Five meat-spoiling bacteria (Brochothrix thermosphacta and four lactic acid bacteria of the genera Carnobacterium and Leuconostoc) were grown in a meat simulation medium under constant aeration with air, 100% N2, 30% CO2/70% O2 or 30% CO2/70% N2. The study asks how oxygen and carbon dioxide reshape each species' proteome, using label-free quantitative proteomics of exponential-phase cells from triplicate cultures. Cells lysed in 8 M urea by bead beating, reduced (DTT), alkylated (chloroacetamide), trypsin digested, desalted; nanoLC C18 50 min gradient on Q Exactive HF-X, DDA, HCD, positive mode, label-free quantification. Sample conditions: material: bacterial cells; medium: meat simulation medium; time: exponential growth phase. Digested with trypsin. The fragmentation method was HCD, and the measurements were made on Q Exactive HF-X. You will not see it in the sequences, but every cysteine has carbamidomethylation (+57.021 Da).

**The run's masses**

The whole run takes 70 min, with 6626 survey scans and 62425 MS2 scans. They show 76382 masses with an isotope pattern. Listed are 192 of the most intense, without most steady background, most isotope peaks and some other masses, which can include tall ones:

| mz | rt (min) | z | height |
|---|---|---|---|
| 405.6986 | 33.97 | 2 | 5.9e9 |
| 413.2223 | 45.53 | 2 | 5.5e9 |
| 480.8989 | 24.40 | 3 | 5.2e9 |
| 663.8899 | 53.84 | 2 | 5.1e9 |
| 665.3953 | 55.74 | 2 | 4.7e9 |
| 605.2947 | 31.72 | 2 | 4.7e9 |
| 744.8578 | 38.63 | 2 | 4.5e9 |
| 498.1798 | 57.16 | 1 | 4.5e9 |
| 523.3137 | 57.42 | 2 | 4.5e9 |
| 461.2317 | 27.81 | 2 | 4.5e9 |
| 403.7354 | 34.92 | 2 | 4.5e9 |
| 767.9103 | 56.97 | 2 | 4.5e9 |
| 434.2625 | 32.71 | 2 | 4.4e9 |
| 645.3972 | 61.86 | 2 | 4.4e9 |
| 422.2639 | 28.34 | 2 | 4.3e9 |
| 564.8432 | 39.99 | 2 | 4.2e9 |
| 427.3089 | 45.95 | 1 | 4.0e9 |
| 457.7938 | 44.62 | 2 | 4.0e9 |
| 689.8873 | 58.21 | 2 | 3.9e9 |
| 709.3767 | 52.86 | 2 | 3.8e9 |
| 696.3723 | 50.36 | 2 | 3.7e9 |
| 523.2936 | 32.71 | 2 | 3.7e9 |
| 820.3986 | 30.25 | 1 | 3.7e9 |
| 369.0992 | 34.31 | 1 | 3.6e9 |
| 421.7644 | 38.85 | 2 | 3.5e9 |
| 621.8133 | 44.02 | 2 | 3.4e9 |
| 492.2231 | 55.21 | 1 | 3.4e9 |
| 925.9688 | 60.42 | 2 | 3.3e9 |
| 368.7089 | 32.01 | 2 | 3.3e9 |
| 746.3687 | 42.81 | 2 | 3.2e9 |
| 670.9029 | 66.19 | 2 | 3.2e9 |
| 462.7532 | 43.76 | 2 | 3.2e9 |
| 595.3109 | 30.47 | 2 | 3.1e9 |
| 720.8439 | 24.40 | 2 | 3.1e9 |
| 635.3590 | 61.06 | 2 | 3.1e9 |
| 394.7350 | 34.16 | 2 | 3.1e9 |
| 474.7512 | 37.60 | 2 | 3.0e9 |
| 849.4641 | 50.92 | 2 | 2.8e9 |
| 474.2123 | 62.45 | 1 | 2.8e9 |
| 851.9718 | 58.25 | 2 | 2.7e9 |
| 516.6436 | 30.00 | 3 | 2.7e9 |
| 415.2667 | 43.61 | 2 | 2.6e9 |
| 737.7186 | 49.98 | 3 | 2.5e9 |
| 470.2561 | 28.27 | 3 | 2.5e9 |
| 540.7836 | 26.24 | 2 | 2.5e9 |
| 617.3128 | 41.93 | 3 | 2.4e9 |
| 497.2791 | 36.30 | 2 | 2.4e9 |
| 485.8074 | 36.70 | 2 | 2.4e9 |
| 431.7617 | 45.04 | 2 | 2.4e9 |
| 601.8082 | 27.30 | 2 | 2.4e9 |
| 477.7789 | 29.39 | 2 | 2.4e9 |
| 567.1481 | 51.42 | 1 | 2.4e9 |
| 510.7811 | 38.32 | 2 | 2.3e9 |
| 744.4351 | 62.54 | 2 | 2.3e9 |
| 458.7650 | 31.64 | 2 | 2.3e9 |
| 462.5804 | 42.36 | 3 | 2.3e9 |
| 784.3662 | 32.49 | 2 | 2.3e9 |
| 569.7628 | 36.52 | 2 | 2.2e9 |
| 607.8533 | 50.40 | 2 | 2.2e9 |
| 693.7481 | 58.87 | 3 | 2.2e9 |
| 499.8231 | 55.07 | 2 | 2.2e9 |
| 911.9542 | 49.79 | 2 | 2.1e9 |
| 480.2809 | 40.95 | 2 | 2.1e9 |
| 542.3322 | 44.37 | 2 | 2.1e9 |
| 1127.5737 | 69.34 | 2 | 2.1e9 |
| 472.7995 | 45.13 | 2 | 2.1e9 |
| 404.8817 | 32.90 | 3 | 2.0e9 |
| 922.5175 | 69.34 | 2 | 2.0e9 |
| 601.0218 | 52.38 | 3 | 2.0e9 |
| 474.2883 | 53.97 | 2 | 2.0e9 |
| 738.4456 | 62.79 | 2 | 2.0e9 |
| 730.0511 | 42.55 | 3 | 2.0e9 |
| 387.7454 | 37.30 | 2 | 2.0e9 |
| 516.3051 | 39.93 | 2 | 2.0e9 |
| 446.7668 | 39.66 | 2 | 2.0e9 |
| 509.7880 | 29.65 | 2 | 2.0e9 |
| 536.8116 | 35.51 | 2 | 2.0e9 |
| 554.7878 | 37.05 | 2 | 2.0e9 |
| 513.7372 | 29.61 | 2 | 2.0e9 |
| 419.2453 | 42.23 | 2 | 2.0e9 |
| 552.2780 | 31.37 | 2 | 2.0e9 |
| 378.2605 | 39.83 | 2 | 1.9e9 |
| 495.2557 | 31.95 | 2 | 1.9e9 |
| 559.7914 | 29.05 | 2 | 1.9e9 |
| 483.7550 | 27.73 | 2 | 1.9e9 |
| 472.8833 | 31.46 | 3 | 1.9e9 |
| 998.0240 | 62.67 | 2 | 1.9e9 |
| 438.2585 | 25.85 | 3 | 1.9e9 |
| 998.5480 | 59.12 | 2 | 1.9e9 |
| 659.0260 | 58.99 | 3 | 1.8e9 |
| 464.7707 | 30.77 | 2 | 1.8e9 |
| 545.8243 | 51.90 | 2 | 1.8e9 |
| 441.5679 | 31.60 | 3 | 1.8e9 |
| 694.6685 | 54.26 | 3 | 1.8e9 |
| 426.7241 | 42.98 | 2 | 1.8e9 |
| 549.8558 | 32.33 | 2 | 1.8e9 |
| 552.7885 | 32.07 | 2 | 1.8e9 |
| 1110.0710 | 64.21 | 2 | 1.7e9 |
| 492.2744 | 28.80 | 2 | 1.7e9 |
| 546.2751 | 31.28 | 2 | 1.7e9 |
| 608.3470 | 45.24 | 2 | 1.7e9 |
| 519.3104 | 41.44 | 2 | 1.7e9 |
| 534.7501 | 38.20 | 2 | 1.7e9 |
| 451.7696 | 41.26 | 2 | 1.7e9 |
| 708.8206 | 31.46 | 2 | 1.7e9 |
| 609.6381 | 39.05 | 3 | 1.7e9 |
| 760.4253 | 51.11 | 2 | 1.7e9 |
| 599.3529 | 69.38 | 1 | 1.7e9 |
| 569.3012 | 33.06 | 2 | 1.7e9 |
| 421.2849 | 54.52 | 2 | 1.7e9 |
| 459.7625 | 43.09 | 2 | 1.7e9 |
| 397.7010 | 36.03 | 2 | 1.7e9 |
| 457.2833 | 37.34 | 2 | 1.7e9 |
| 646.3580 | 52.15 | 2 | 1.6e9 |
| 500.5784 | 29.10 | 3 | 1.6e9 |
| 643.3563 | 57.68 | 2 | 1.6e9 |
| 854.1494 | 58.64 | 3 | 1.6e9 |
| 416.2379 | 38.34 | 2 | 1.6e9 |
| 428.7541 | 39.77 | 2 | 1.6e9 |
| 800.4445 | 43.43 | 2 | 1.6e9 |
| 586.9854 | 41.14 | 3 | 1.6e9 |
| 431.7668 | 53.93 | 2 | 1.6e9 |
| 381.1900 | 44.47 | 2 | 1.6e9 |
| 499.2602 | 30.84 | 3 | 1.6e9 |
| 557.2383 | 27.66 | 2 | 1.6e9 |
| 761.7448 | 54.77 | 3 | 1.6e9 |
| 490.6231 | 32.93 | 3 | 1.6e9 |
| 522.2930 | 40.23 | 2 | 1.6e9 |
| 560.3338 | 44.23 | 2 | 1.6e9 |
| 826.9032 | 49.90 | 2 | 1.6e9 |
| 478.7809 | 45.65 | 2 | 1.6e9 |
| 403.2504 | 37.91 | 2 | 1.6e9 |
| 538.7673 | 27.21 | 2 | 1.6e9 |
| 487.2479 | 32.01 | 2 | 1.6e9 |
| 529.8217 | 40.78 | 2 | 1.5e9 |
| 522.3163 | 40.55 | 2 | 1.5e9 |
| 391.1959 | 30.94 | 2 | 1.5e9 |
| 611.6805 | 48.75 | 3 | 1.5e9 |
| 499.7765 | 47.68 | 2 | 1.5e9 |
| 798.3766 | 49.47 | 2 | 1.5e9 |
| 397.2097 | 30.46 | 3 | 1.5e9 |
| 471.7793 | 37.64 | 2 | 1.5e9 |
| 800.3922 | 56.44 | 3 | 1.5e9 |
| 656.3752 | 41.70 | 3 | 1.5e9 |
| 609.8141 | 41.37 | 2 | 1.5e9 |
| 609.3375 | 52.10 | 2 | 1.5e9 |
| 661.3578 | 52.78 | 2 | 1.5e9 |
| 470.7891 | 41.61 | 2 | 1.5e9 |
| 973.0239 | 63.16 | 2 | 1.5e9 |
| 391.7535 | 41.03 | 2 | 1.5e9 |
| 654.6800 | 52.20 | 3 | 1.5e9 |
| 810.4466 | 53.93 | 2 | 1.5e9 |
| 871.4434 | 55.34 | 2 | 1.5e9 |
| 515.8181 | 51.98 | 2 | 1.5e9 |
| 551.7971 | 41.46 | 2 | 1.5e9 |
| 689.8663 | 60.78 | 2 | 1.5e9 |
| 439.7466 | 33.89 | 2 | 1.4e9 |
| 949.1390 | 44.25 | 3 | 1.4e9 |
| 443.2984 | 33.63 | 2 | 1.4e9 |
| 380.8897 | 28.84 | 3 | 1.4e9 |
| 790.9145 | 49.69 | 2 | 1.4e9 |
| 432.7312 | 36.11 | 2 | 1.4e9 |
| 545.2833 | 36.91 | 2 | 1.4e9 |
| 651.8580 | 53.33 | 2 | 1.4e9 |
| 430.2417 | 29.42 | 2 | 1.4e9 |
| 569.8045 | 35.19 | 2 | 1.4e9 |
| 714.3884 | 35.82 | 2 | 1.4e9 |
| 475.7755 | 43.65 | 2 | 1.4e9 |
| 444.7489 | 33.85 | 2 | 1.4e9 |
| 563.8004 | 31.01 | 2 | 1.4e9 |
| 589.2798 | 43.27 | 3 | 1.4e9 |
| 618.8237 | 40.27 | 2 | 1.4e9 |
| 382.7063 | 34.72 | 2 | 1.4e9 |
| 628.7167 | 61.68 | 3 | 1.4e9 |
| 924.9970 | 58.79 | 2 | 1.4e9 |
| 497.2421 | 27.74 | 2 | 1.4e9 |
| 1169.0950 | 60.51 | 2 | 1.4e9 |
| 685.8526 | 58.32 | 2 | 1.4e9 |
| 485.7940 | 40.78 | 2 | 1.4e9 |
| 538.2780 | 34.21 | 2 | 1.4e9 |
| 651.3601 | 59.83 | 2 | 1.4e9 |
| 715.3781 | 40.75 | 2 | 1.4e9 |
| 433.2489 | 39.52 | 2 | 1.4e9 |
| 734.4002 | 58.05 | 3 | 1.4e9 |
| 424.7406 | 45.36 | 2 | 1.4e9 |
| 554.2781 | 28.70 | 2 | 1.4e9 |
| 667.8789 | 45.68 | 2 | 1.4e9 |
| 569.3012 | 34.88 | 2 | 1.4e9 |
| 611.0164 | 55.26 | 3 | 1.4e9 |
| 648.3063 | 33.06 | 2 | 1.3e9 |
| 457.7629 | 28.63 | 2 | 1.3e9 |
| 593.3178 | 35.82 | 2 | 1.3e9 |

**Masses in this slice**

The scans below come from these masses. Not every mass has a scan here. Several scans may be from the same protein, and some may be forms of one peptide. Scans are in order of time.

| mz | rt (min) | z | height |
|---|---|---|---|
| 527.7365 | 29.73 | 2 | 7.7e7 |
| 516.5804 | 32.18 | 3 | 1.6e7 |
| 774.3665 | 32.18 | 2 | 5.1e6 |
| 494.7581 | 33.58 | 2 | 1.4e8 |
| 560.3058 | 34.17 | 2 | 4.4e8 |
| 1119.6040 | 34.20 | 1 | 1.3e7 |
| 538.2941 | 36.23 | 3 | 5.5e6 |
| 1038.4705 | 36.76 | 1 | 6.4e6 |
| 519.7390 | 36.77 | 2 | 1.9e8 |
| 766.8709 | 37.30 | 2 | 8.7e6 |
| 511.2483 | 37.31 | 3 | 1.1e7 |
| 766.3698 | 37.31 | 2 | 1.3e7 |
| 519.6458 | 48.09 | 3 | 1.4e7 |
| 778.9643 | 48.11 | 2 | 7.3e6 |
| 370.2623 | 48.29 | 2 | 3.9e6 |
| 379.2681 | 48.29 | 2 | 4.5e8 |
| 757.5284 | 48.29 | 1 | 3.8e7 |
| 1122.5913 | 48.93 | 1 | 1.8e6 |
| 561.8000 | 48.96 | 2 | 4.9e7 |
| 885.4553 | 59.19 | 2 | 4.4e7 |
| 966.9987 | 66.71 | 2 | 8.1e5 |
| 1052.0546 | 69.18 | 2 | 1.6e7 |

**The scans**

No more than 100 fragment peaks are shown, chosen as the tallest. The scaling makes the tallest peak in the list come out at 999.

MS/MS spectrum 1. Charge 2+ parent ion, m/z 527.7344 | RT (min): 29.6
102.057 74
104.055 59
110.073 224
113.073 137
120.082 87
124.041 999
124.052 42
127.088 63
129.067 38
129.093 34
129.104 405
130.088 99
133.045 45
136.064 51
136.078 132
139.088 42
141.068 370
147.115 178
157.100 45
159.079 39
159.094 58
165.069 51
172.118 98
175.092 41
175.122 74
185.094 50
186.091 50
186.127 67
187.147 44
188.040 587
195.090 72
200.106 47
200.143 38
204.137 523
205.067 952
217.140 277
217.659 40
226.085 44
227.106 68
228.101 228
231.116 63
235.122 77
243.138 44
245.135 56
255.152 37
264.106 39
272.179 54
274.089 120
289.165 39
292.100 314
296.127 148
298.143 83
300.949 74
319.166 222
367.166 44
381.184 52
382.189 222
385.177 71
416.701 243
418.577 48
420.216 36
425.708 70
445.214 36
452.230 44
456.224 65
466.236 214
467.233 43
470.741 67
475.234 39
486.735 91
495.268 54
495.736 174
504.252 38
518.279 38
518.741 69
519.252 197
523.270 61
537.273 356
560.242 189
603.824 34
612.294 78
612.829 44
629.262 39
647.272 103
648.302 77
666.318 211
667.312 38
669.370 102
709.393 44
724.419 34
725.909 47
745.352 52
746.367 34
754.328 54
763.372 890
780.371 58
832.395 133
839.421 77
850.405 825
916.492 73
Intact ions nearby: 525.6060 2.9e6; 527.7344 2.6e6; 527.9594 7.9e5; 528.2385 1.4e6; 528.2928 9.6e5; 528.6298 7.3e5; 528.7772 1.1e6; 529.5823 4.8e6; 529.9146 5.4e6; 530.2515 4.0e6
Fragment assignments: imm(E) at 102.06 | imm(M) at 104.06 | imm(F) at 120.08 | y1-H2O+ at 129.10 | y1-NH3+ at 130.09 | b2-CH4SO+ at 141.07 | y1+ at 147.12 | int SP-CO at 157.10 | int SP at 185.09 | y2-H2O+ at 186.13 | y2+ at 204.14 | b2+ at 205.07 | int PE at 227.11 | b3-CH4SO+ at 228.10 | a3+ at 264.11 | b3-H2O+ at 274.09 | b3+ at 292.10 | int PEA at 298.14 | y3+ at 319.17 | y7++ at 382.19 | int SPEA at 385.18 | y8-H2O++ at 416.70 | y8++ at 425.71 | int PEAF at 445.21 | y4+ at 466.24 | p-CH4SO++ at 495.74 | y5+ at 537.27 | int PEAFD at 560.24 | y6-H2O+ at 648.30 | y6+ at 666.32 | y7+ at 763.37 | y8-H2O+ at 832.40 | y8+ at 850.41
Matches: {"GM(ox)SPEAFDGK": "99%"}
Source protein: Peptidoglycan binding-like domain-containing protein (BN424_mp0034, A0A1Z5AWZ8)

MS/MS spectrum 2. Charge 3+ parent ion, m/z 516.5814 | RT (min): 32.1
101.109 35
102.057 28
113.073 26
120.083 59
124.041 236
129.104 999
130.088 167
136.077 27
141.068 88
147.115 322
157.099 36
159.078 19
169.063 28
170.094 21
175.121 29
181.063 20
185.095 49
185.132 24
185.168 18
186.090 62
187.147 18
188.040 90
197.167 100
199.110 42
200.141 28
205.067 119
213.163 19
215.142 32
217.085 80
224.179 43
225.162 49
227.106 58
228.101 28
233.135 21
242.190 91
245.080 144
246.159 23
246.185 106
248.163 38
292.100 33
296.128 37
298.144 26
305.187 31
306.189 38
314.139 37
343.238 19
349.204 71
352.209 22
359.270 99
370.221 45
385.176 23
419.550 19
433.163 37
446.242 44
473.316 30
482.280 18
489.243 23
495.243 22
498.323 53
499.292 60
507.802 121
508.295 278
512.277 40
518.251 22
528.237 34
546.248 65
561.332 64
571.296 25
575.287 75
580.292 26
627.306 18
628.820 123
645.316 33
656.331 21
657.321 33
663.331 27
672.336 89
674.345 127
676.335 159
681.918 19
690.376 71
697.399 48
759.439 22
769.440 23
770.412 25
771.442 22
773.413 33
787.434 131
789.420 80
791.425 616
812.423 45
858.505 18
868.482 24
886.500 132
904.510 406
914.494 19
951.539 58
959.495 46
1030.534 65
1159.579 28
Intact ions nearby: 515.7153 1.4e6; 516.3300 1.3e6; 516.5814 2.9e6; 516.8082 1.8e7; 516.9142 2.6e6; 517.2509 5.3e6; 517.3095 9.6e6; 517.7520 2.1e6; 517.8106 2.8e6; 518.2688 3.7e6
Relative to scan 1, this peptide measures about 493.27 Da heavier. Shared peaks include that scan's b2+, b3+ and y1+. Moved by the same mass: scan 1's y2+ to 697.40 (y6+ here), y3+ to 812.42 (y7+ here), y4+ to 959.50 (y8+ here), y5+ to 1030.53 (y9+ here), y6+ to 1159.58 (y10+ here).
Fragment assignments: imm(K) at 101.11 | imm(E) at 102.06 | imm(F) at 120.08 | y1-H2O+ at 129.10 | y1-NH3+ at 130.09 | imm(Y) at 136.08 | b2-CH4SO+ at 141.07 | y1+ at 147.12 | b2+ at 205.07 | b3-CH4SO+ at 228.10 | y2+ at 248.16 | b3+ at 292.10 | y6++ at 349.20 | y11+++ at 419.55 | y4+ at 512.28 | y10++ at 580.29 | y11++ at 628.82 | y12-H2O++ at 663.33 | y12++ at 672.34 | y6+ at 697.40 | y7+ at 812.42 | y8+ at 959.50 | y9+ at 1030.53 | y10+ at 1159.58
Matches: {"GM(ox)SPEAFDGKYTTK": "99%"}
Source protein: Peptidoglycan binding-like domain-containing protein (BN424_mp0034, A0A1Z5AWZ8)
Likely co-fragmented peptide: KLTESDIVK, 2+, precursor 516.81. Ions: b2+ at 242.19 | y2+ at 246.19 | b3+ at 343.24 | y3+ at 359.27 | y5+ at 561.33 | b6+ at 674.35 | y6+ at 690.38 | b7+ at 787.43 | y7+ at 791.43 | b8+ at 886.50 | y8+ at 904.51

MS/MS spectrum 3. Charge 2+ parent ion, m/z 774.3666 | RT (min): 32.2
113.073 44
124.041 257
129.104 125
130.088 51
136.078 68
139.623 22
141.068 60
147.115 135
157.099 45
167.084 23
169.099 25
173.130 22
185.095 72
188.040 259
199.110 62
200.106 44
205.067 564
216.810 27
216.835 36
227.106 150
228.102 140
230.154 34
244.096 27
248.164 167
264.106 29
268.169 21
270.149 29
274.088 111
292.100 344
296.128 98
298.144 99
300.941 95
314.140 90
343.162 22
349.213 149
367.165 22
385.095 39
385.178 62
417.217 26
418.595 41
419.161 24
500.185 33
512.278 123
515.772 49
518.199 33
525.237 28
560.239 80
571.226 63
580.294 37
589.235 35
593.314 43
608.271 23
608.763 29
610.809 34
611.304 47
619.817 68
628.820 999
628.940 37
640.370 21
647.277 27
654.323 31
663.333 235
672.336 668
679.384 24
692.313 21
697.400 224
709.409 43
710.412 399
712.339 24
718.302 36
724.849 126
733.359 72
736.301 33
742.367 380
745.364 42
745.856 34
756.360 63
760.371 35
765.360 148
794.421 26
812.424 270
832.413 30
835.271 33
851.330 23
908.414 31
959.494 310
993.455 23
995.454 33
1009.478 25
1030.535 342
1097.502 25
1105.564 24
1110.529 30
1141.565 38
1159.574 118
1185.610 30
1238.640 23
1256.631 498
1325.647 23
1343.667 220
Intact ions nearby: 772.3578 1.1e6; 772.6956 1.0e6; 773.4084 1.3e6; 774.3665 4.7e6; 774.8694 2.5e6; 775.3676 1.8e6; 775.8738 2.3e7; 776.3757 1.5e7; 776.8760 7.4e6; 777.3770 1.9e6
Same neutral mass as scan 2, at another charge and at about the same time. Recurring here: that scan's y6+, y7+, y8+, y9+, y10+, y10++, y11++ and y12++.
Fragment assignments: y1-H2O+ at 129.10 | y1-NH3+ at 130.09 | imm(Y) at 136.08 | b2-CH4SO+ at 141.07 | y1+ at 147.12 | int SP-CO at 157.10 | int SP-H2O at 167.08 | int SP at 185.10 | int PE-CO at 199.11 | b2+ at 205.07 | int PE at 227.11 | b3-CH4SO+ at 228.10 | y2-H2O+ at 230.15 | y2+ at 248.16 | a3+ at 264.11 | b3-H2O+ at 274.09 | b3+ at 292.10 | int SPE-H2O at 296.13 | int PEA at 298.14 | int SPE at 314.14 | y3+ at 349.21 | int SPEA at 385.18 | b5-H2O+ at 500.19 | y4+ at 512.28 | y9++ at 515.77 | b5+ at 518.20 | b6-CH4SO+ at 525.24 | int PEAFD at 560.24 | b6-H2O+ at 571.23 | y10++ at 580.29 | b6+ at 589.24 | y11-H2O++ at 619.82 | y11++ at 628.82 | y5+ at 640.37 | y12-H2O++ at 663.33 | y12++ at 672.34 | y6-H2O+ at 679.38 | b13-H2O++ at 692.31 | y6+ at 697.40 | b7-H2O+ at 718.30 | b7+ at 736.30 | p-CH4SO++ at 742.37 | y13++ at 745.86 | p-H2O++ at 765.36 | y7-H2O+ at 794.42 | y7+ at 812.42 | b8+ at 851.33 | y8+ at 959.49 | y9+ at 1030.54 | y10-H2O+ at 1141.57 | y10+ at 1159.57 | y11+ at 1256.63 | y12-H2O+ at 1325.65 | y12+ at 1343.67
Matches: {"GM(ox)SPEAFDGKYTTK": "99%"}
Source protein: Peptidoglycan binding-like domain-containing protein (BN424_mp0034, A0A1Z5AWZ8)

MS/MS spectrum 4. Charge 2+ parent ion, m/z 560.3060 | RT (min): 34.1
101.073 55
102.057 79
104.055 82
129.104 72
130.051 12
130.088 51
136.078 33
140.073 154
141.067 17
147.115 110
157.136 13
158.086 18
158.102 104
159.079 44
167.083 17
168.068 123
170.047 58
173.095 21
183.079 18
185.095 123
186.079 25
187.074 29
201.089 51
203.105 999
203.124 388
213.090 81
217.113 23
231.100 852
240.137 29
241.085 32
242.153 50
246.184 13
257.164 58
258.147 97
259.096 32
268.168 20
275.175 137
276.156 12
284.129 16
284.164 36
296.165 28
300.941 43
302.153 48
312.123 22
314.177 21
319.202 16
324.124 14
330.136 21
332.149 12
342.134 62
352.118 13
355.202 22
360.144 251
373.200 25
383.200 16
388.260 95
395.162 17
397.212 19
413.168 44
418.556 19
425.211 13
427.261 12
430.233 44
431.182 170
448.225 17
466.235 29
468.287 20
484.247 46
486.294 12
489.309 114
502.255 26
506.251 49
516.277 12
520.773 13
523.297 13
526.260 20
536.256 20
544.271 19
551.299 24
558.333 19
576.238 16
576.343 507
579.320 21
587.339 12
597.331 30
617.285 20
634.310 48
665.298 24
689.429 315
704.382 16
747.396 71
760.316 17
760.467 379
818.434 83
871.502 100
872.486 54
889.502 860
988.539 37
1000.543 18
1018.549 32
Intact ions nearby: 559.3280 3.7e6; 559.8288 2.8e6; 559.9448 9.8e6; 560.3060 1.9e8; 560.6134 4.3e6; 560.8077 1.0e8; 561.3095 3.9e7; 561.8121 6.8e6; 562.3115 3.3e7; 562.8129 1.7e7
Fragment assignments: imm(Q) at 101.07 | imm(E) at 102.06 | y1-H2O+ at 129.10 | y1-NH3+ at 130.09 | y1+ at 147.12 | int EA-CO at 173.10 | int EA-H2O at 183.08 | int EA at 201.09 | a2+ at 203.11 | b2-H2O+ at 213.09 | b2+ at 231.10 | int EE-H2O at 241.09 | int LQ at 242.15 | y2-H2O+ at 257.16 | y2-NH3+ at 258.15 | int EE at 259.10 | y2+ at 275.18 | int EAI-H2O at 296.17 | int EEA-H2O at 312.12 | int EAI at 314.18 | int EEA at 330.14 | a3+ at 332.15 | b3-H2O+ at 342.13 | b3+ at 360.14 | y3+ at 388.26 | b4-H2O+ at 413.17 | int STLQ at 430.23 | b4+ at 431.18 | y4+ at 489.31 | b5-H2O+ at 526.26 | b5+ at 544.27 | p-H2O++ at 551.30 | y5-H2O+ at 558.33 | y5+ at 576.34 | y6+ at 689.43 | y7+ at 760.47 | y8-H2O+ at 871.50 | y8-NH3+ at 872.49 | y8+ at 889.50 | y9-H2O+ at 1000.54 | y9+ at 1018.55
Matches: {"TEEAISTLQK": "99%"}
Source protein: Peptidoglycan binding-like domain-containing protein (BN424_mp0034, A0A1Z5AWZ8)
Likely co-fragmented peptide: MVAAIQTEEK, 2+, precursor 560.30. Ions: y2+ at 276.16 | y4+ at 506.25 | y5+ at 634.31 | y6+ at 747.40 | y7+ at 818.43 | y9+ at 988.54

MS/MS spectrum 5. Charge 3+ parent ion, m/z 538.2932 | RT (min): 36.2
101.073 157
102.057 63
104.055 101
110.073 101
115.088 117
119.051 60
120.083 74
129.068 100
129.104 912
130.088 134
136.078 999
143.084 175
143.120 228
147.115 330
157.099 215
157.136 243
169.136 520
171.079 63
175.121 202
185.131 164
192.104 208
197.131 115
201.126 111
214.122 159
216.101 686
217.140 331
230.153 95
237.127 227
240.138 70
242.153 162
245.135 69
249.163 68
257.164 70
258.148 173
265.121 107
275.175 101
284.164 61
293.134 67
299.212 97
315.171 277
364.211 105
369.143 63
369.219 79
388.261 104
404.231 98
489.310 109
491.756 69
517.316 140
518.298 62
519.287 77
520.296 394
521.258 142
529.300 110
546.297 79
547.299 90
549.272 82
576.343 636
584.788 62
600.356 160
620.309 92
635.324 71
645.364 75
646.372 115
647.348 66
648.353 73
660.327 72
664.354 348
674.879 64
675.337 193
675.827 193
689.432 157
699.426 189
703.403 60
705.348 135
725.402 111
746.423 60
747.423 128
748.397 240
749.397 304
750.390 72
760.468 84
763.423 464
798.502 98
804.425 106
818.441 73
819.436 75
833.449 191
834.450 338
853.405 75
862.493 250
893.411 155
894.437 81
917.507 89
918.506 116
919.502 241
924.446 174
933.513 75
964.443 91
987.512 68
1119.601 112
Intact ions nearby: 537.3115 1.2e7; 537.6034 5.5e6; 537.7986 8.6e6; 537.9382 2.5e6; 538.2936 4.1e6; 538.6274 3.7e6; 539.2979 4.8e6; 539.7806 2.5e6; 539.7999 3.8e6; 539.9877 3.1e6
Relative to scan 4, the neutral mass is about 493.26 Da heavier. Recurring here: scan 4's y1+, y2+, y3+, y4+, y5+, y6+ and y7+. Moved by the same mass: scan 4's b3+ to 853.41 (b7+ here), b4+ to 924.45 (b8+ here).
Fragment assignments: imm(Q) at 101.07 | imm(E) at 102.06 | y1-H2O+ at 129.10 | y1-NH3+ at 130.09 | imm(Y) at 136.08 | y1+ at 147.12 | a2+ at 237.13 | y2-H2O+ at 257.16 | y2-NH3+ at 258.15 | b2+ at 265.12 | y2+ at 275.18 | y3+ at 388.26 | y4+ at 489.31 | y5+ at 576.34 | y12++ at 674.88 | y6+ at 689.43 | y13++ at 725.40 | y7+ at 760.47 | b7+ at 853.41 | b8+ at 924.45 | y10+ at 1119.60
Matches: {"YTTKTEEAISTLQK": "99%"}
Source protein: Peptidoglycan binding-like domain-containing protein (BN424_mp0034, A0A1Z5AWZ8)

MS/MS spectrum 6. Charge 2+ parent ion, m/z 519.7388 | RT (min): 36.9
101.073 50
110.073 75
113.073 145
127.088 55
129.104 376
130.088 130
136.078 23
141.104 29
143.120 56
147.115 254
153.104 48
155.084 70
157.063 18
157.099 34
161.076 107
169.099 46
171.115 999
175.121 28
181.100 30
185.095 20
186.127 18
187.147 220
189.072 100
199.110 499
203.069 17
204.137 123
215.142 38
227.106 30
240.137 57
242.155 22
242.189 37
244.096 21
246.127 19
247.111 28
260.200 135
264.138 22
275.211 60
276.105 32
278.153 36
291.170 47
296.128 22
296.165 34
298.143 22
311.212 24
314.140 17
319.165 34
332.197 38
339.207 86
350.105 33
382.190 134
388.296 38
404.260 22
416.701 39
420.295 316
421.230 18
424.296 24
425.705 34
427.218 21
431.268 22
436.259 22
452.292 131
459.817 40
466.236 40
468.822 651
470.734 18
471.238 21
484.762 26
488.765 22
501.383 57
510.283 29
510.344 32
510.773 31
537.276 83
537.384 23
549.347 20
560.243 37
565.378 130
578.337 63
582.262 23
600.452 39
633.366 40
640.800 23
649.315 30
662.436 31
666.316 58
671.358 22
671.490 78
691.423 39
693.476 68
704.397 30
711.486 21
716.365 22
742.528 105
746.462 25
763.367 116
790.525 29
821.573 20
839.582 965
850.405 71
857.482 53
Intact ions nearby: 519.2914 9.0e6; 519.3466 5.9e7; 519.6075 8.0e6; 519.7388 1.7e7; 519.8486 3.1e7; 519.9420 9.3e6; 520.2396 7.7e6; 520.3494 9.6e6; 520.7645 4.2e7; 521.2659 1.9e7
Against scan 1, the neutral mass is about 15.99 Da lighter. Shared peaks include that scan's y3+, y4+, y5+, y6+, y7+, y7++, y8+ and y8++. Moved by the same mass: scan 1's b2+ to 189.07, b3+ to 276.11.
Fragment assignments: y1-H2O+ at 129.10 | y1-NH3+ at 130.09 | y1+ at 147.12 | a2+ at 161.08 | y2-H2O+ at 186.13 | b2+ at 189.07 | y2+ at 204.14 | b3+ at 276.11 | y3+ at 319.17 | y7++ at 382.19 | y8-H2O++ at 416.70 | y8++ at 425.71 | y4+ at 466.24 | y5+ at 537.28 | y6+ at 666.32 | y7+ at 763.37 | y8+ at 850.41
Matches: {"GMSPEAFDGK": "99%"}
Source protein: Peptidoglycan binding-like domain-containing protein (BN424_mp0034, A0A1Z5AWZ8)

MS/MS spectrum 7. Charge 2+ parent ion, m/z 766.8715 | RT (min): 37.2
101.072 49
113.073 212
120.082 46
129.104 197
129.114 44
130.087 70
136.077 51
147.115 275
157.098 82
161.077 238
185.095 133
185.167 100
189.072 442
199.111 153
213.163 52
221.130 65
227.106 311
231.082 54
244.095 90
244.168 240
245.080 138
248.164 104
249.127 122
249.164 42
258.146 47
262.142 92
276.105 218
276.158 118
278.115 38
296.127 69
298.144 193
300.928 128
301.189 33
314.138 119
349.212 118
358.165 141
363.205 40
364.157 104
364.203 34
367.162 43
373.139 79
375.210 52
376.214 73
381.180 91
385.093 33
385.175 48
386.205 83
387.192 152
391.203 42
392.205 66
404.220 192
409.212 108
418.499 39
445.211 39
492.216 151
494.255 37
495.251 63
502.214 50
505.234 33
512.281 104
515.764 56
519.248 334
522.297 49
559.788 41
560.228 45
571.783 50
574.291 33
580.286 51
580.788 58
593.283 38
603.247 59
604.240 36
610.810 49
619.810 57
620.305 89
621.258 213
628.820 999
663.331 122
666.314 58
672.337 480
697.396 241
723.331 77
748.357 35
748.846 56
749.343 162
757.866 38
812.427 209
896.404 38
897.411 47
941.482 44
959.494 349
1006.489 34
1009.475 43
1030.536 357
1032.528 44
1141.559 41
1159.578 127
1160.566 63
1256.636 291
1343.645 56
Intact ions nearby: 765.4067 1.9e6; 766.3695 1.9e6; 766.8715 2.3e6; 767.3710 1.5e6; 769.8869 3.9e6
Fragment assignments: imm(F) at 120.08 | y1-H2O+ at 129.10 | y1-NH3+ at 130.09 | imm(Y) at 136.08 | y1+ at 147.12 | int SP-CO at 157.10 | a2+ at 161.08 | int SP at 185.10 | b2+ at 189.07 | int PE-CO at 199.11 | int PE at 227.11 | y2+ at 248.16 | b3+ at 276.11 | int SPE-H2O at 296.13 | int PEA at 298.14 | int SPE at 314.14 | y3+ at 349.21 | int SPEA at 385.18 | int PEAF at 445.21 | y4-NH3+ at 495.25 | b10-NH3++ at 502.21 | y4+ at 512.28 | y10-NH3++ at 571.78 | y10++ at 580.29 | y10++ M+1 at 580.79 | y11-H2O++ at 619.81 | y11-NH3++ at 620.31 | y11++ at 628.82 | y12-H2O++ at 663.33 | y12++ at 672.34 | y6+ at 697.40 | y7+ at 812.43 | y8-H2O+ at 941.48 | y8+ at 959.49 | y9+ at 1030.54 | y10-H2O+ at 1141.56 | y10+ at 1159.58 | y11+ at 1256.64
Matches: {"GMSPEAFDGKYTTK picked at isotope +1": "99%"}
Source protein: Peptidoglycan binding-like domain-containing protein (BN424_mp0034, A0A1Z5AWZ8)

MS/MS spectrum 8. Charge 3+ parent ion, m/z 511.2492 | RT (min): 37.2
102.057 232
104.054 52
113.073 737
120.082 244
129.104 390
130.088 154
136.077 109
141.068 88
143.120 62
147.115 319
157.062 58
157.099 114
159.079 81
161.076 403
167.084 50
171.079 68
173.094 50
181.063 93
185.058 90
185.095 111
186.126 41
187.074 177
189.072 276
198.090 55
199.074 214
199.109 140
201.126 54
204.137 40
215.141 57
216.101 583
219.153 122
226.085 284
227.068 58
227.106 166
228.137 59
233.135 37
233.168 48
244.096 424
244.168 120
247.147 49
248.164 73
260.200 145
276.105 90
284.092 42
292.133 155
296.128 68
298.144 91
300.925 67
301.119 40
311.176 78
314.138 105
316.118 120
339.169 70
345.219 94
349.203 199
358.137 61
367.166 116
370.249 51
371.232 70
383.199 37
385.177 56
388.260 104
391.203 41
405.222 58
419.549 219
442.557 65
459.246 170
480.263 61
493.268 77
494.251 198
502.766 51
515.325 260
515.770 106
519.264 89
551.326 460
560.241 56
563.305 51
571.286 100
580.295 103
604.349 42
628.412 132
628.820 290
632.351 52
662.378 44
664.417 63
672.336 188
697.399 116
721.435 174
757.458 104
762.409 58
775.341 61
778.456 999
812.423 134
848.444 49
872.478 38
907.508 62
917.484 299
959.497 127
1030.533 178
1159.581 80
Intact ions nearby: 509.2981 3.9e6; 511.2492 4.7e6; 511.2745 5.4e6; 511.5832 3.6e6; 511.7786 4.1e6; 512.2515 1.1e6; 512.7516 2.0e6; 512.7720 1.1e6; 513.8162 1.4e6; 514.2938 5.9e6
Compared with scan 3, the neutral mass is about 15.99 Da lighter. Shared peaks include that scan's y7+, y8+, y9+, y9++, y10+, y10++, y11++ and y12++. Moved by the same mass: scan 3's b2+ to 189.07, b3+ to 276.11.
Fragment assignments: imm(E) at 102.06 | imm(M) at 104.05 | imm(F) at 120.08 | y1-H2O+ at 129.10 | y1-NH3+ at 130.09 | imm(Y) at 136.08 | y1+ at 147.12 | a2+ at 161.08 | b2+ at 189.07 | y2+ at 248.16 | b3+ at 276.11 | int SPE-H2O at 296.13 | int PEA at 298.14 | int SPE at 314.14 | y6++ at 349.20 | int SPEA at 385.18 | y11+++ at 419.55 | y9++ at 515.77 | int PEAFD at 560.24 | y10-H2O++ at 571.29 | y10++ at 580.30 | y11++ at 628.82 | y12++ at 672.34 | y6+ at 697.40 | y7+ at 812.42 | y8+ at 959.50 | y9+ at 1030.53 | y10+ at 1159.58
Matches: {"GMSPEAFDGKYTTK": "99%"}
Source protein: Peptidoglycan binding-like domain-containing protein (BN424_mp0034, A0A1Z5AWZ8)

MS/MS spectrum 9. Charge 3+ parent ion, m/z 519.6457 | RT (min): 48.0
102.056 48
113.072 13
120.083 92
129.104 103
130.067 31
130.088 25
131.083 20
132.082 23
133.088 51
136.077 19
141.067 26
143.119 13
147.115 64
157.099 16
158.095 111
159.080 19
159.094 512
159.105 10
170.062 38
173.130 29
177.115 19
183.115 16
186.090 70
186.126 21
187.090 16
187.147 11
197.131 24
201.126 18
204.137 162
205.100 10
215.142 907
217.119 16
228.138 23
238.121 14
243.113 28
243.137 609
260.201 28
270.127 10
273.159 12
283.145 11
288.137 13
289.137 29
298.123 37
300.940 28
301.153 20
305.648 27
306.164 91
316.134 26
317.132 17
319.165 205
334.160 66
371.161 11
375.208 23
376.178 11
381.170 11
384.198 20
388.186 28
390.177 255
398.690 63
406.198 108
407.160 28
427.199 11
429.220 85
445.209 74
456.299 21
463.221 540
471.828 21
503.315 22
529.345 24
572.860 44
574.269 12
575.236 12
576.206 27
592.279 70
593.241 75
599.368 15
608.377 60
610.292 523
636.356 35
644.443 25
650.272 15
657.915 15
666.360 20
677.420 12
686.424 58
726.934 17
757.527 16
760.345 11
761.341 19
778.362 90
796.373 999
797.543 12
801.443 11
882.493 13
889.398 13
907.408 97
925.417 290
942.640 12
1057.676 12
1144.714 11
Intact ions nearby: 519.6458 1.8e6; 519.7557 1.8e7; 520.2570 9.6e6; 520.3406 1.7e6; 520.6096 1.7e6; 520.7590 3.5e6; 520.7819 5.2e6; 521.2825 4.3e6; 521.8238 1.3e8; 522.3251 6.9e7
Fragment assignments: y1-H2O+ at 129.10 | y1-NH3+ at 130.09 | y1+ at 147.12 | a2+ at 158.10 | b2+ at 186.09 | y3++ at 187.15 | b3+ at 243.11 | y2+ at 260.20 | y9++ at 471.83 | y10++ at 529.35 | y11++ at 572.86 | y12-H2O++ at 599.37 | y12++ at 608.38 | y6+ at 644.44 | y13++ at 657.92 | y14-H2O++ at 677.42 | y14++ at 686.42 | y7+ at 757.53 | y9+ at 942.64 | y10+ at 1057.68 | y11+ at 1144.71
Matches: {"NAGVASN(deam)GKLTVALLK": "90%"}
Source protein: Peptidoglycan binding-like domain-containing protein (BN424_mp0034, A0A1Z5AWZ8)

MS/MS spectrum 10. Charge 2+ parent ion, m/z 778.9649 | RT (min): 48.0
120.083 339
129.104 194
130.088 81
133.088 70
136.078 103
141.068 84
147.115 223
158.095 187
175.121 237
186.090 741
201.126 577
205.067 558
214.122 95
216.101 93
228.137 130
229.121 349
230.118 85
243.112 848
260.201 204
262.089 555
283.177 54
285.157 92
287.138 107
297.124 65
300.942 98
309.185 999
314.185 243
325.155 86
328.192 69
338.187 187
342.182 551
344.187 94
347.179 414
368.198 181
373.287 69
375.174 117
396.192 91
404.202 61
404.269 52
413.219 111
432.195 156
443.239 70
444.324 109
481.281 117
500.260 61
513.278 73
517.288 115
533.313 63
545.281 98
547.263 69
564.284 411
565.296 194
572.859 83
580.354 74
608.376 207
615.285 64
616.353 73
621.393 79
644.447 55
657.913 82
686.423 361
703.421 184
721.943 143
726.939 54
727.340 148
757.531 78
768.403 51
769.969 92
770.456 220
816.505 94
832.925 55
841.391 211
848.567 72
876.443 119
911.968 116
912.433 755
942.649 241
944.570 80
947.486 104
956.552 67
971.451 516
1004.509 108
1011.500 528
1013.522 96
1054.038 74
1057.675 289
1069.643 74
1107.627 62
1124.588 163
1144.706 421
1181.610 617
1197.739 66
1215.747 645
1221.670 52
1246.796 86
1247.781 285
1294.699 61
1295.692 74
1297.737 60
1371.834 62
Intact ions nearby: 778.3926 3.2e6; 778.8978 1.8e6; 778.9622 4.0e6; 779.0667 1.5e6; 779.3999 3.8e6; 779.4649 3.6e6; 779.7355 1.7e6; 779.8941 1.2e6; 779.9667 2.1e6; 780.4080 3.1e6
The same neutral mass as scan 9, in a different charge state and at about the same time. The peaks in common include that scan's y7+, y9+, y10+, y11+, y11++, y12++, y13++ and y14++.
Fragment assignments: y1-H2O+ at 129.10 | y1-NH3+ at 130.09 | y1+ at 147.12 | a2+ at 158.10 | b2+ at 186.09 | int AGV at 228.14 | b3+ at 243.11 | y2+ at 260.20 | a4+ at 314.19 | b4-NH3+ at 325.16 | b4+ at 342.18 | y3+ at 373.29 | b5-NH3+ at 396.19 | b5+ at 413.22 | y4+ at 444.32 | y11++ at 572.86 | y12++ at 608.38 | b7+ at 615.29 | y6+ at 644.45 | y13++ at 657.91 | y14++ at 686.42 | y15++ at 721.94 | y7+ at 757.53 | p-NH3++ at 770.46 | y9+ at 942.65 | y10+ at 1057.68 | y11+ at 1144.71 | y12-H2O+ at 1197.74 | y12+ at 1215.75 | b14+ at 1297.74 | y14+ at 1371.83
Matches: {"NAGVASN(deam)GKLTVALLK": "99%"}
Source protein: Peptidoglycan binding-like domain-containing protein (BN424_mp0034, A0A1Z5AWZ8)

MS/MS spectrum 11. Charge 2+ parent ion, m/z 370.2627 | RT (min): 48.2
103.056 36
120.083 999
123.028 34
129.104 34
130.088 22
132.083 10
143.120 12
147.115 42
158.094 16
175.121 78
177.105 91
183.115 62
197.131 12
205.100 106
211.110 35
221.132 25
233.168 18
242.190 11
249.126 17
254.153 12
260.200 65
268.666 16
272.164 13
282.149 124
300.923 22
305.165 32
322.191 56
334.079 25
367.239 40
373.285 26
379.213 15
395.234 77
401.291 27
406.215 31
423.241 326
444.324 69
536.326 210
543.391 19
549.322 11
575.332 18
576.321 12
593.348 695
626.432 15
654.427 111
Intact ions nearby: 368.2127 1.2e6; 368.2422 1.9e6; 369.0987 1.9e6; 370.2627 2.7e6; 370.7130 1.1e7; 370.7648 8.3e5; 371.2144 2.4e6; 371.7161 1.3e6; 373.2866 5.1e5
Fragment assignments: y1-H2O+ at 129.10 | y1-NH3+ at 130.09 | y1+ at 147.12 | b2+ at 197.13 | y2-H2O+ at 242.19 | y2+ at 260.20 | b4+ at 367.24 | y3+ at 373.29 | y4+ at 444.32 | y5+ at 543.39 | y6+ at 626.43
Matches: {"LT(-h2o)VALLK": "40%"}
Source protein: Peptidoglycan binding-like domain-containing protein (BN424_mp0034, A0A1Z5AWZ8), if the peptide is right

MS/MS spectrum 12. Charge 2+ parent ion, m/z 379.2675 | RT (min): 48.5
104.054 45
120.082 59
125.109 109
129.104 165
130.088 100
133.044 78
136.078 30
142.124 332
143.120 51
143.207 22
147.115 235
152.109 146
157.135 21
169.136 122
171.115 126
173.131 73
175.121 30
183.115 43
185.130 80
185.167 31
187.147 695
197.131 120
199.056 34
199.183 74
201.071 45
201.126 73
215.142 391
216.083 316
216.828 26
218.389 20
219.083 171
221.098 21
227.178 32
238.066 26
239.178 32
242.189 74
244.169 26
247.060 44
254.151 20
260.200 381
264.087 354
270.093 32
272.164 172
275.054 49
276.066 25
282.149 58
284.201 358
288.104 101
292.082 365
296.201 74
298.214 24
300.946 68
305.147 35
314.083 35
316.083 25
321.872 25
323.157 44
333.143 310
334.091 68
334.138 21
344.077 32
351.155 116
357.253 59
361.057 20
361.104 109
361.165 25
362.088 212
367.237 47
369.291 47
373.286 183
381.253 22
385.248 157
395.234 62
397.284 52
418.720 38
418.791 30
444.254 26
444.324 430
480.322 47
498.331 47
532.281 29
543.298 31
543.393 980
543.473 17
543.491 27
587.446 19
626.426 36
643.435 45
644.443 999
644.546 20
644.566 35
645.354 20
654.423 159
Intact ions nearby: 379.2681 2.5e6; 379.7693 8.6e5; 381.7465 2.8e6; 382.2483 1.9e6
Compared with scan 10, the neutral mass is about 799.39 Da lighter. Shared peaks include scan 10's y1+, y2+, y3+, y4+ and y6+. Moved by the same mass: that scan's b14+ to 498.33 (b5+ here).
Fragment assignments: y1-H2O+ at 129.10 | y1-NH3+ at 130.09 | int VA-CO at 143.12 | y1+ at 147.12 | int AL-CO at 157.14 | int VA at 171.12 | int TV-CO at 173.13 | int TV-H2O at 183.12 | int AL at 185.13 | a2+ at 187.15 | b2-H2O+ at 197.13 | int LL-CO at 199.18 | int TV at 201.13 | b2+ at 215.14 | int LL at 227.18 | y2-H2O+ at 242.19 | int TVA-H2O at 254.15 | y2+ at 260.20 | int TVA at 272.16 | int VAL at 284.20 | b3-H2O+ at 296.20 | int ALL at 298.21 | a4+ at 357.25 | b4-H2O+ at 367.24 | y3+ at 373.29 | b4+ at 385.25 | int VALL at 397.28 | y4+ at 444.32 | b5-H2O+ at 480.32 | b5+ at 498.33 | y5+ at 543.39 | y6-H2O+ at 626.43 | y6+ at 644.44
Matches: {"LTVALLK": "99%"}
Source protein: Peptidoglycan binding-like domain-containing protein (BN424_mp0034, A0A1Z5AWZ8)

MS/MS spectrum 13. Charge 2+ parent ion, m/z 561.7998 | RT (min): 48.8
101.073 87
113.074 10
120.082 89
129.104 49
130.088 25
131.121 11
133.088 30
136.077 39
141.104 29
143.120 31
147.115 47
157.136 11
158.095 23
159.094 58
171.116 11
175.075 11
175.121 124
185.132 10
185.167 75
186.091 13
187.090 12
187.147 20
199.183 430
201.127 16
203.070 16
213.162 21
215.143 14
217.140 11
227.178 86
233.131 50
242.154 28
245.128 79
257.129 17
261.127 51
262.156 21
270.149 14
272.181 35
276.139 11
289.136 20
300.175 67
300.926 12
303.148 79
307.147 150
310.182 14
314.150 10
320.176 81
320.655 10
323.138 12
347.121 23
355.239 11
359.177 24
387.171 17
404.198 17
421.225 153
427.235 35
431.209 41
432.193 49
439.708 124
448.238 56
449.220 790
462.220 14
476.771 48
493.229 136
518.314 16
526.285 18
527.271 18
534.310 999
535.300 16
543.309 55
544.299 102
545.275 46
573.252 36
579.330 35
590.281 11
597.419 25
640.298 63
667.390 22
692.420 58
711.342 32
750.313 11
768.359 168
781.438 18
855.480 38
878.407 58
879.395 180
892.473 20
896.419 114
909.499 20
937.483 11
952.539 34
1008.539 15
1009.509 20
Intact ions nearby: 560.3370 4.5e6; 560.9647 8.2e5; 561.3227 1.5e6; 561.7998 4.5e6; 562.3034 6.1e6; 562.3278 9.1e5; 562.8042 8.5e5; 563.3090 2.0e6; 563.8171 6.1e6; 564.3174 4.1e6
Fragment assignments: imm(Q) at 101.07 | imm(F) at 120.08 | y1-H2O+ at 129.10 | y1-NH3+ at 130.09 | y1+ at 147.12 | imm(W) at 159.09 | a2+ at 199.18 | b2+ at 227.18 | int QGA at 257.13 | int GAF at 276.14 | y2-H2O+ at 289.14 | y2+ at 307.15 | y4++ at 320.66 | b3+ at 355.24 | int QGAF at 404.20 | int GAFW at 462.22 | y3+ at 493.23 | y4+ at 640.30 | y5+ at 711.34 | y6+ at 768.36 | y7-NH3+ at 879.40 | y7+ at 896.42 | y8+ at 1009.51
Matches: {"LIQGAFWCK": "99%"}
Source protein: Peptidoglycan binding-like domain-containing protein (BN424_mp0034, A0A1Z5AWZ8)

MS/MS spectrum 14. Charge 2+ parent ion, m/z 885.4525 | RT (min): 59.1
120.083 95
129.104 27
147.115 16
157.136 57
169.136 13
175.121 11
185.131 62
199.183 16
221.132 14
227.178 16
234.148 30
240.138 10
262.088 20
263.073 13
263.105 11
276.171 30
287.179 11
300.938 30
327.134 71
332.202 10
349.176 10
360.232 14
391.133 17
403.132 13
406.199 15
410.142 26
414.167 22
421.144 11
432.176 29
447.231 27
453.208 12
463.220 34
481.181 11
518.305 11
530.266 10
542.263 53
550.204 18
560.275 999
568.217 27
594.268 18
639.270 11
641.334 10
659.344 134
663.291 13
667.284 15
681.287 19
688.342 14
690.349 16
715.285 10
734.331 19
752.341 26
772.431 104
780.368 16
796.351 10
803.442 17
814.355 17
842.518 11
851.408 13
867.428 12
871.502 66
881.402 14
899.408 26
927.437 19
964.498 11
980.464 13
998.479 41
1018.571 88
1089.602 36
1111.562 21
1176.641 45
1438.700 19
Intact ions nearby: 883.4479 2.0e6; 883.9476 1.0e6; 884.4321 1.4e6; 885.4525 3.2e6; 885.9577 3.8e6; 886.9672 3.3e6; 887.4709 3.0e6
Fragment assignments: imm(F) at 120.08 | y1-H2O+ at 129.10 | y1+ at 147.12 | a2+ at 157.14 | b2+ at 185.13 | y2+ at 234.15 | int DM(ox) at 263.07 | int FD at 263.11 | int PGGD at 327.13 | b3+ at 332.20 | y3+ at 349.18 | int FVL at 360.23 | y4+ at 406.20 | int FDM(ox) at 410.14 | int PGGDS at 414.17 | int DM(ox)SA at 421.14 | b4+ at 447.23 | y5+ at 463.22 | b5-CH4SO+ at 530.27 | y6-H2O+ at 542.26 | y6+ at 560.28 | b5+ at 594.27 | y7-H2O+ at 641.33 | y7+ at 659.34 | b6-H2O+ at 663.29 | b7-CH4SO+ at 688.34 | b7-H2O+ at 734.33 | b7+ at 752.34 | y8+ at 772.43 | y9+ at 871.50 | b8-H2O+ at 881.40 | b8+ at 899.41 | b9-H2O+ at 980.46 | b9+ at 998.48 | y10+ at 1018.57 | y11+ at 1089.60 | b10+ at 1111.56 | y12+ at 1176.64 | y14+ at 1438.70
Matches: {"ALFDM(ox)SAFVLVPGGDSK": "99%"}
Source protein: Peptidoglycan binding-like domain-containing protein (BN424_mp0034, A0A1Z5AWZ8)

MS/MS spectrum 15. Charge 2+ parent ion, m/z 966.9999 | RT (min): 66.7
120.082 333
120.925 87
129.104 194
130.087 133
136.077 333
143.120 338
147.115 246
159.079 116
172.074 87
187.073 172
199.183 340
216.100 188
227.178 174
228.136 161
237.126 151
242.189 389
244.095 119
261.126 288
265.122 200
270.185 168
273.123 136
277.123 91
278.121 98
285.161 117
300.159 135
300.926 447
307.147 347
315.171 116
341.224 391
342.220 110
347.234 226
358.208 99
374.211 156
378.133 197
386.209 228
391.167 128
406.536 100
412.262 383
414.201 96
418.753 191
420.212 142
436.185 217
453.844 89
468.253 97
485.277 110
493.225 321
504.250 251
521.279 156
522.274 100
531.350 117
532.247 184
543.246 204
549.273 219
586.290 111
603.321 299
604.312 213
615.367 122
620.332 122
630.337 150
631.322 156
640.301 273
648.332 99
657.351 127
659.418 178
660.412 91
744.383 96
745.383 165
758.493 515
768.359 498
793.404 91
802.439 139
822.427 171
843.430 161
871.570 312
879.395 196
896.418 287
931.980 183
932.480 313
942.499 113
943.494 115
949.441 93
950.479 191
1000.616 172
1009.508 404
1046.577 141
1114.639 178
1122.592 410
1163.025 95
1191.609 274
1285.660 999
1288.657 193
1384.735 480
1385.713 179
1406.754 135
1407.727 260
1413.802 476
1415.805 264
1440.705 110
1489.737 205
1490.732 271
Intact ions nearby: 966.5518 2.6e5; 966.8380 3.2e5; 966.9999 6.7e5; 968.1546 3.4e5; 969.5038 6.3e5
Against scan 13, this peptide measures about 810.40 Da heavier. The peaks in common include scan 13's y1+, y2+, y3+, y4+, y6+, y7+ and y8+.
Fragment assignments: imm(F) at 120.08 | y1-H2O+ at 129.10 | y1-NH3+ at 130.09 | imm(Y) at 136.08 | y1+ at 147.12 | a2+ at 237.13 | b2+ at 265.12 | int TGN at 273.12 | int GNL at 285.16 | y2+ at 307.15 | int TGNL at 386.21 | int LIQG at 412.26 | b4+ at 436.19 | y3+ at 493.23 | a5+ at 521.28 | b5-NH3+ at 532.25 | b5+ at 549.27 | b6-H2O+ at 630.34 | b6-NH3+ at 631.32 | y4+ at 640.30 | b6+ at 648.33 | y6+ at 768.36 | b7-H2O+ at 793.40 | y7-NH3+ at 879.40 | y7+ at 896.42 | y8+ at 1009.51 | y9+ at 1122.59 | y10+ at 1285.66 | y11+ at 1384.74
Matches: {"YTGNLVYLIQGAFWCK": "99%"}
Source protein: Peptidoglycan binding-like domain-containing protein (BN424_mp0034, A0A1Z5AWZ8)

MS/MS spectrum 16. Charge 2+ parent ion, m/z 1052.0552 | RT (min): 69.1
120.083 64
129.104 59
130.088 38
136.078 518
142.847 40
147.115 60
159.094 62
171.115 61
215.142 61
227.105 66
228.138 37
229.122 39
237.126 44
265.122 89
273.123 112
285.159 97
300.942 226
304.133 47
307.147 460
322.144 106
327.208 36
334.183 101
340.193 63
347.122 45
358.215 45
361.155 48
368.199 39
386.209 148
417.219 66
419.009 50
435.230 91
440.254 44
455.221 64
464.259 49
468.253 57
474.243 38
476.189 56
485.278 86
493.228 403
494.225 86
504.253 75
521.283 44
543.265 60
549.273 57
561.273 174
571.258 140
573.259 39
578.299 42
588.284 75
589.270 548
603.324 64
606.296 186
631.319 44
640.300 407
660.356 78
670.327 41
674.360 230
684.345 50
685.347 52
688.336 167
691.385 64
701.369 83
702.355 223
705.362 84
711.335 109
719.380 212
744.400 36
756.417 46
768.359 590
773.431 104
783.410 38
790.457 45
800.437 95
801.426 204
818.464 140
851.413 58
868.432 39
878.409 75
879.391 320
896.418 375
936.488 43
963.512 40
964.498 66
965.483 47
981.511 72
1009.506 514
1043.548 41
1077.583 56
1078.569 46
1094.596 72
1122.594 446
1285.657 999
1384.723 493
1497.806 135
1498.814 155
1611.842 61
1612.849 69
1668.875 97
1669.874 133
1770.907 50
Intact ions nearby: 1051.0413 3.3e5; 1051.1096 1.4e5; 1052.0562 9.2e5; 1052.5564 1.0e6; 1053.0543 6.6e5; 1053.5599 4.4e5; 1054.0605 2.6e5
Against scan 15, the neutral mass is about 170.11 Da heavier. Shared peaks include that scan's y3+, y4+, y6+, y7+, y8+, y9+, y10+ and y11+. Shifted by that mass: that scan's b2+ to 435.23 (b4+ here), b4+ to 606.30 (b6+ here), b5+ to 719.38 (b7+ here).
Fragment assignments: imm(F) at 120.08 | y1-H2O+ at 129.10 | y1-NH3+ at 130.09 | imm(Y) at 136.08 | y1+ at 147.12 | imm(W) at 159.09 | b2+ at 171.12 | int NL at 228.14 | int YT-CO at 237.13 | int YT at 265.12 | int TGN at 273.12 | int GNL at 285.16 | int GYT-H2O at 304.13 | y2+ at 307.15 | int GYT at 322.14 | int NLV at 327.21 | b3+ at 334.18 | int WC at 347.12 | int TGNL at 386.21 | b4-H2O+ at 417.22 | b4+ at 435.23 | b5-H2O+ at 474.24 | y3+ at 493.23 | a6+ at 578.30 | b6-H2O+ at 588.28 | b6-NH3+ at 589.27 | b6+ at 606.30 | y4+ at 640.30 | y11-NH3++ at 684.35 | a7+ at 691.39 | b7-H2O+ at 701.37 | b7-NH3+ at 702.36 | y5+ at 711.34 | b7+ at 719.38 | y6+ at 768.36 | b8-H2O+ at 800.44 | b8-NH3+ at 801.43 | y7-NH3+ at 879.39 | y7+ at 896.42 | b9-H2O+ at 963.51 | b9-NH3+ at 964.50 | b9+ at 981.51 | y8+ at 1009.51 | p-NH3++ at 1043.55 | b10-NH3+ at 1077.58 | b10+ at 1094.60 | y9+ at 1122.59 | y10+ at 1285.66 | y11+ at 1384.72 | y12+ at 1497.81 | y12+ M+1 at 1498.81 | y13+ at 1611.84 | y13+ M+1 at 1612.85 | y14+ at 1668.88 | y14+ M+1 at 1669.87
Matches: {"IGYTGNLVYLIQGAFWCK": "99%"}
Source protein: Peptidoglycan binding-like domain-containing protein (BN424_mp0034, A0A1Z5AWZ8)

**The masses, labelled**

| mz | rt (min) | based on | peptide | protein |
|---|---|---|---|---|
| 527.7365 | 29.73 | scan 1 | GM(ox)SPEAFDGK | Peptidoglycan binding-like domain-containing protein (A0A1Z5AWZ8) |
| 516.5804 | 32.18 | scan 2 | GM(ox)SPEAFDGKYTTK | Peptidoglycan binding-like domain-containing protein (A0A1Z5AWZ8) |
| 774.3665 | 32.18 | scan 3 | GM(ox)SPEAFDGKYTTK | Peptidoglycan binding-like domain-containing protein (A0A1Z5AWZ8) |
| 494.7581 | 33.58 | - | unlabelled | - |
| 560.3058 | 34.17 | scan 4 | TEEAISTLQK | Peptidoglycan binding-like domain-containing protein (A0A1Z5AWZ8) |
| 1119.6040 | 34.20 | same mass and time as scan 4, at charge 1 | TEEAISTLQK | Peptidoglycan binding-like domain-containing protein (A0A1Z5AWZ8) |
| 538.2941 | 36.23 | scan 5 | YTTKTEEAISTLQK | Peptidoglycan binding-like domain-containing protein (A0A1Z5AWZ8) |
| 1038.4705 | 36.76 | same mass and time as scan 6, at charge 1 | GMSPEAFDGK | Peptidoglycan binding-like domain-containing protein (A0A1Z5AWZ8) |
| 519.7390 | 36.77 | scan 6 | GMSPEAFDGK | Peptidoglycan binding-like domain-containing protein (A0A1Z5AWZ8) |
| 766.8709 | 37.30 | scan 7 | GMSPEAFDGKYTTK picked at isotope +1 | Peptidoglycan binding-like domain-containing protein (A0A1Z5AWZ8) |
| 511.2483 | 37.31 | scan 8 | GMSPEAFDGKYTTK | Peptidoglycan binding-like domain-containing protein (A0A1Z5AWZ8) |
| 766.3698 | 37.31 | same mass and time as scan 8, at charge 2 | GMSPEAFDGKYTTK | Peptidoglycan binding-like domain-containing protein (A0A1Z5AWZ8) |
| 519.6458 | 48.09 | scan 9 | NAGVASN(deam)GKLTVALLK | Peptidoglycan binding-like domain-containing protein (A0A1Z5AWZ8) |
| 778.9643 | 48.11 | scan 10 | NAGVASN(deam)GKLTVALLK | Peptidoglycan binding-like domain-containing protein (A0A1Z5AWZ8) |
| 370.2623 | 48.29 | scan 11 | LT(-h2o)VALLK (only a guess) | Peptidoglycan binding-like domain-containing protein (A0A1Z5AWZ8), if the peptide is right |
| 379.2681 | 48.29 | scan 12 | LTVALLK | Peptidoglycan binding-like domain-containing protein (A0A1Z5AWZ8) |
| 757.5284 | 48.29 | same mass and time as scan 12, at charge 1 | LTVALLK | Peptidoglycan binding-like domain-containing protein (A0A1Z5AWZ8) |
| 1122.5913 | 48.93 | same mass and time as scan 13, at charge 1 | LIQGAFWCK | Peptidoglycan binding-like domain-containing protein (A0A1Z5AWZ8) |
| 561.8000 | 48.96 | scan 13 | LIQGAFWCK | Peptidoglycan binding-like domain-containing protein (A0A1Z5AWZ8) |
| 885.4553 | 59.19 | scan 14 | ALFDM(ox)SAFVLVPGGDSK | Peptidoglycan binding-like domain-containing protein (A0A1Z5AWZ8) |
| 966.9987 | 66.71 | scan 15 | YTGNLVYLIQGAFWCK | Peptidoglycan binding-like domain-containing protein (A0A1Z5AWZ8) |
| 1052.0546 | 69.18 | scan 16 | IGYTGNLVYLIQGAFWCK | Peptidoglycan binding-like domain-containing protein (A0A1Z5AWZ8) |

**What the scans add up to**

- Scans 1, 2, 3, 4, 5, 6, 7, 8, 9, 10, 12, 13, 14, 15 and 16: 10 peptides of Peptidoglycan binding-like domain-containing protein (BN424_mp0034, A0A1Z5AWZ8). These scans cover residues 6-80 of its 177 residues. Scan 11 may belong here too.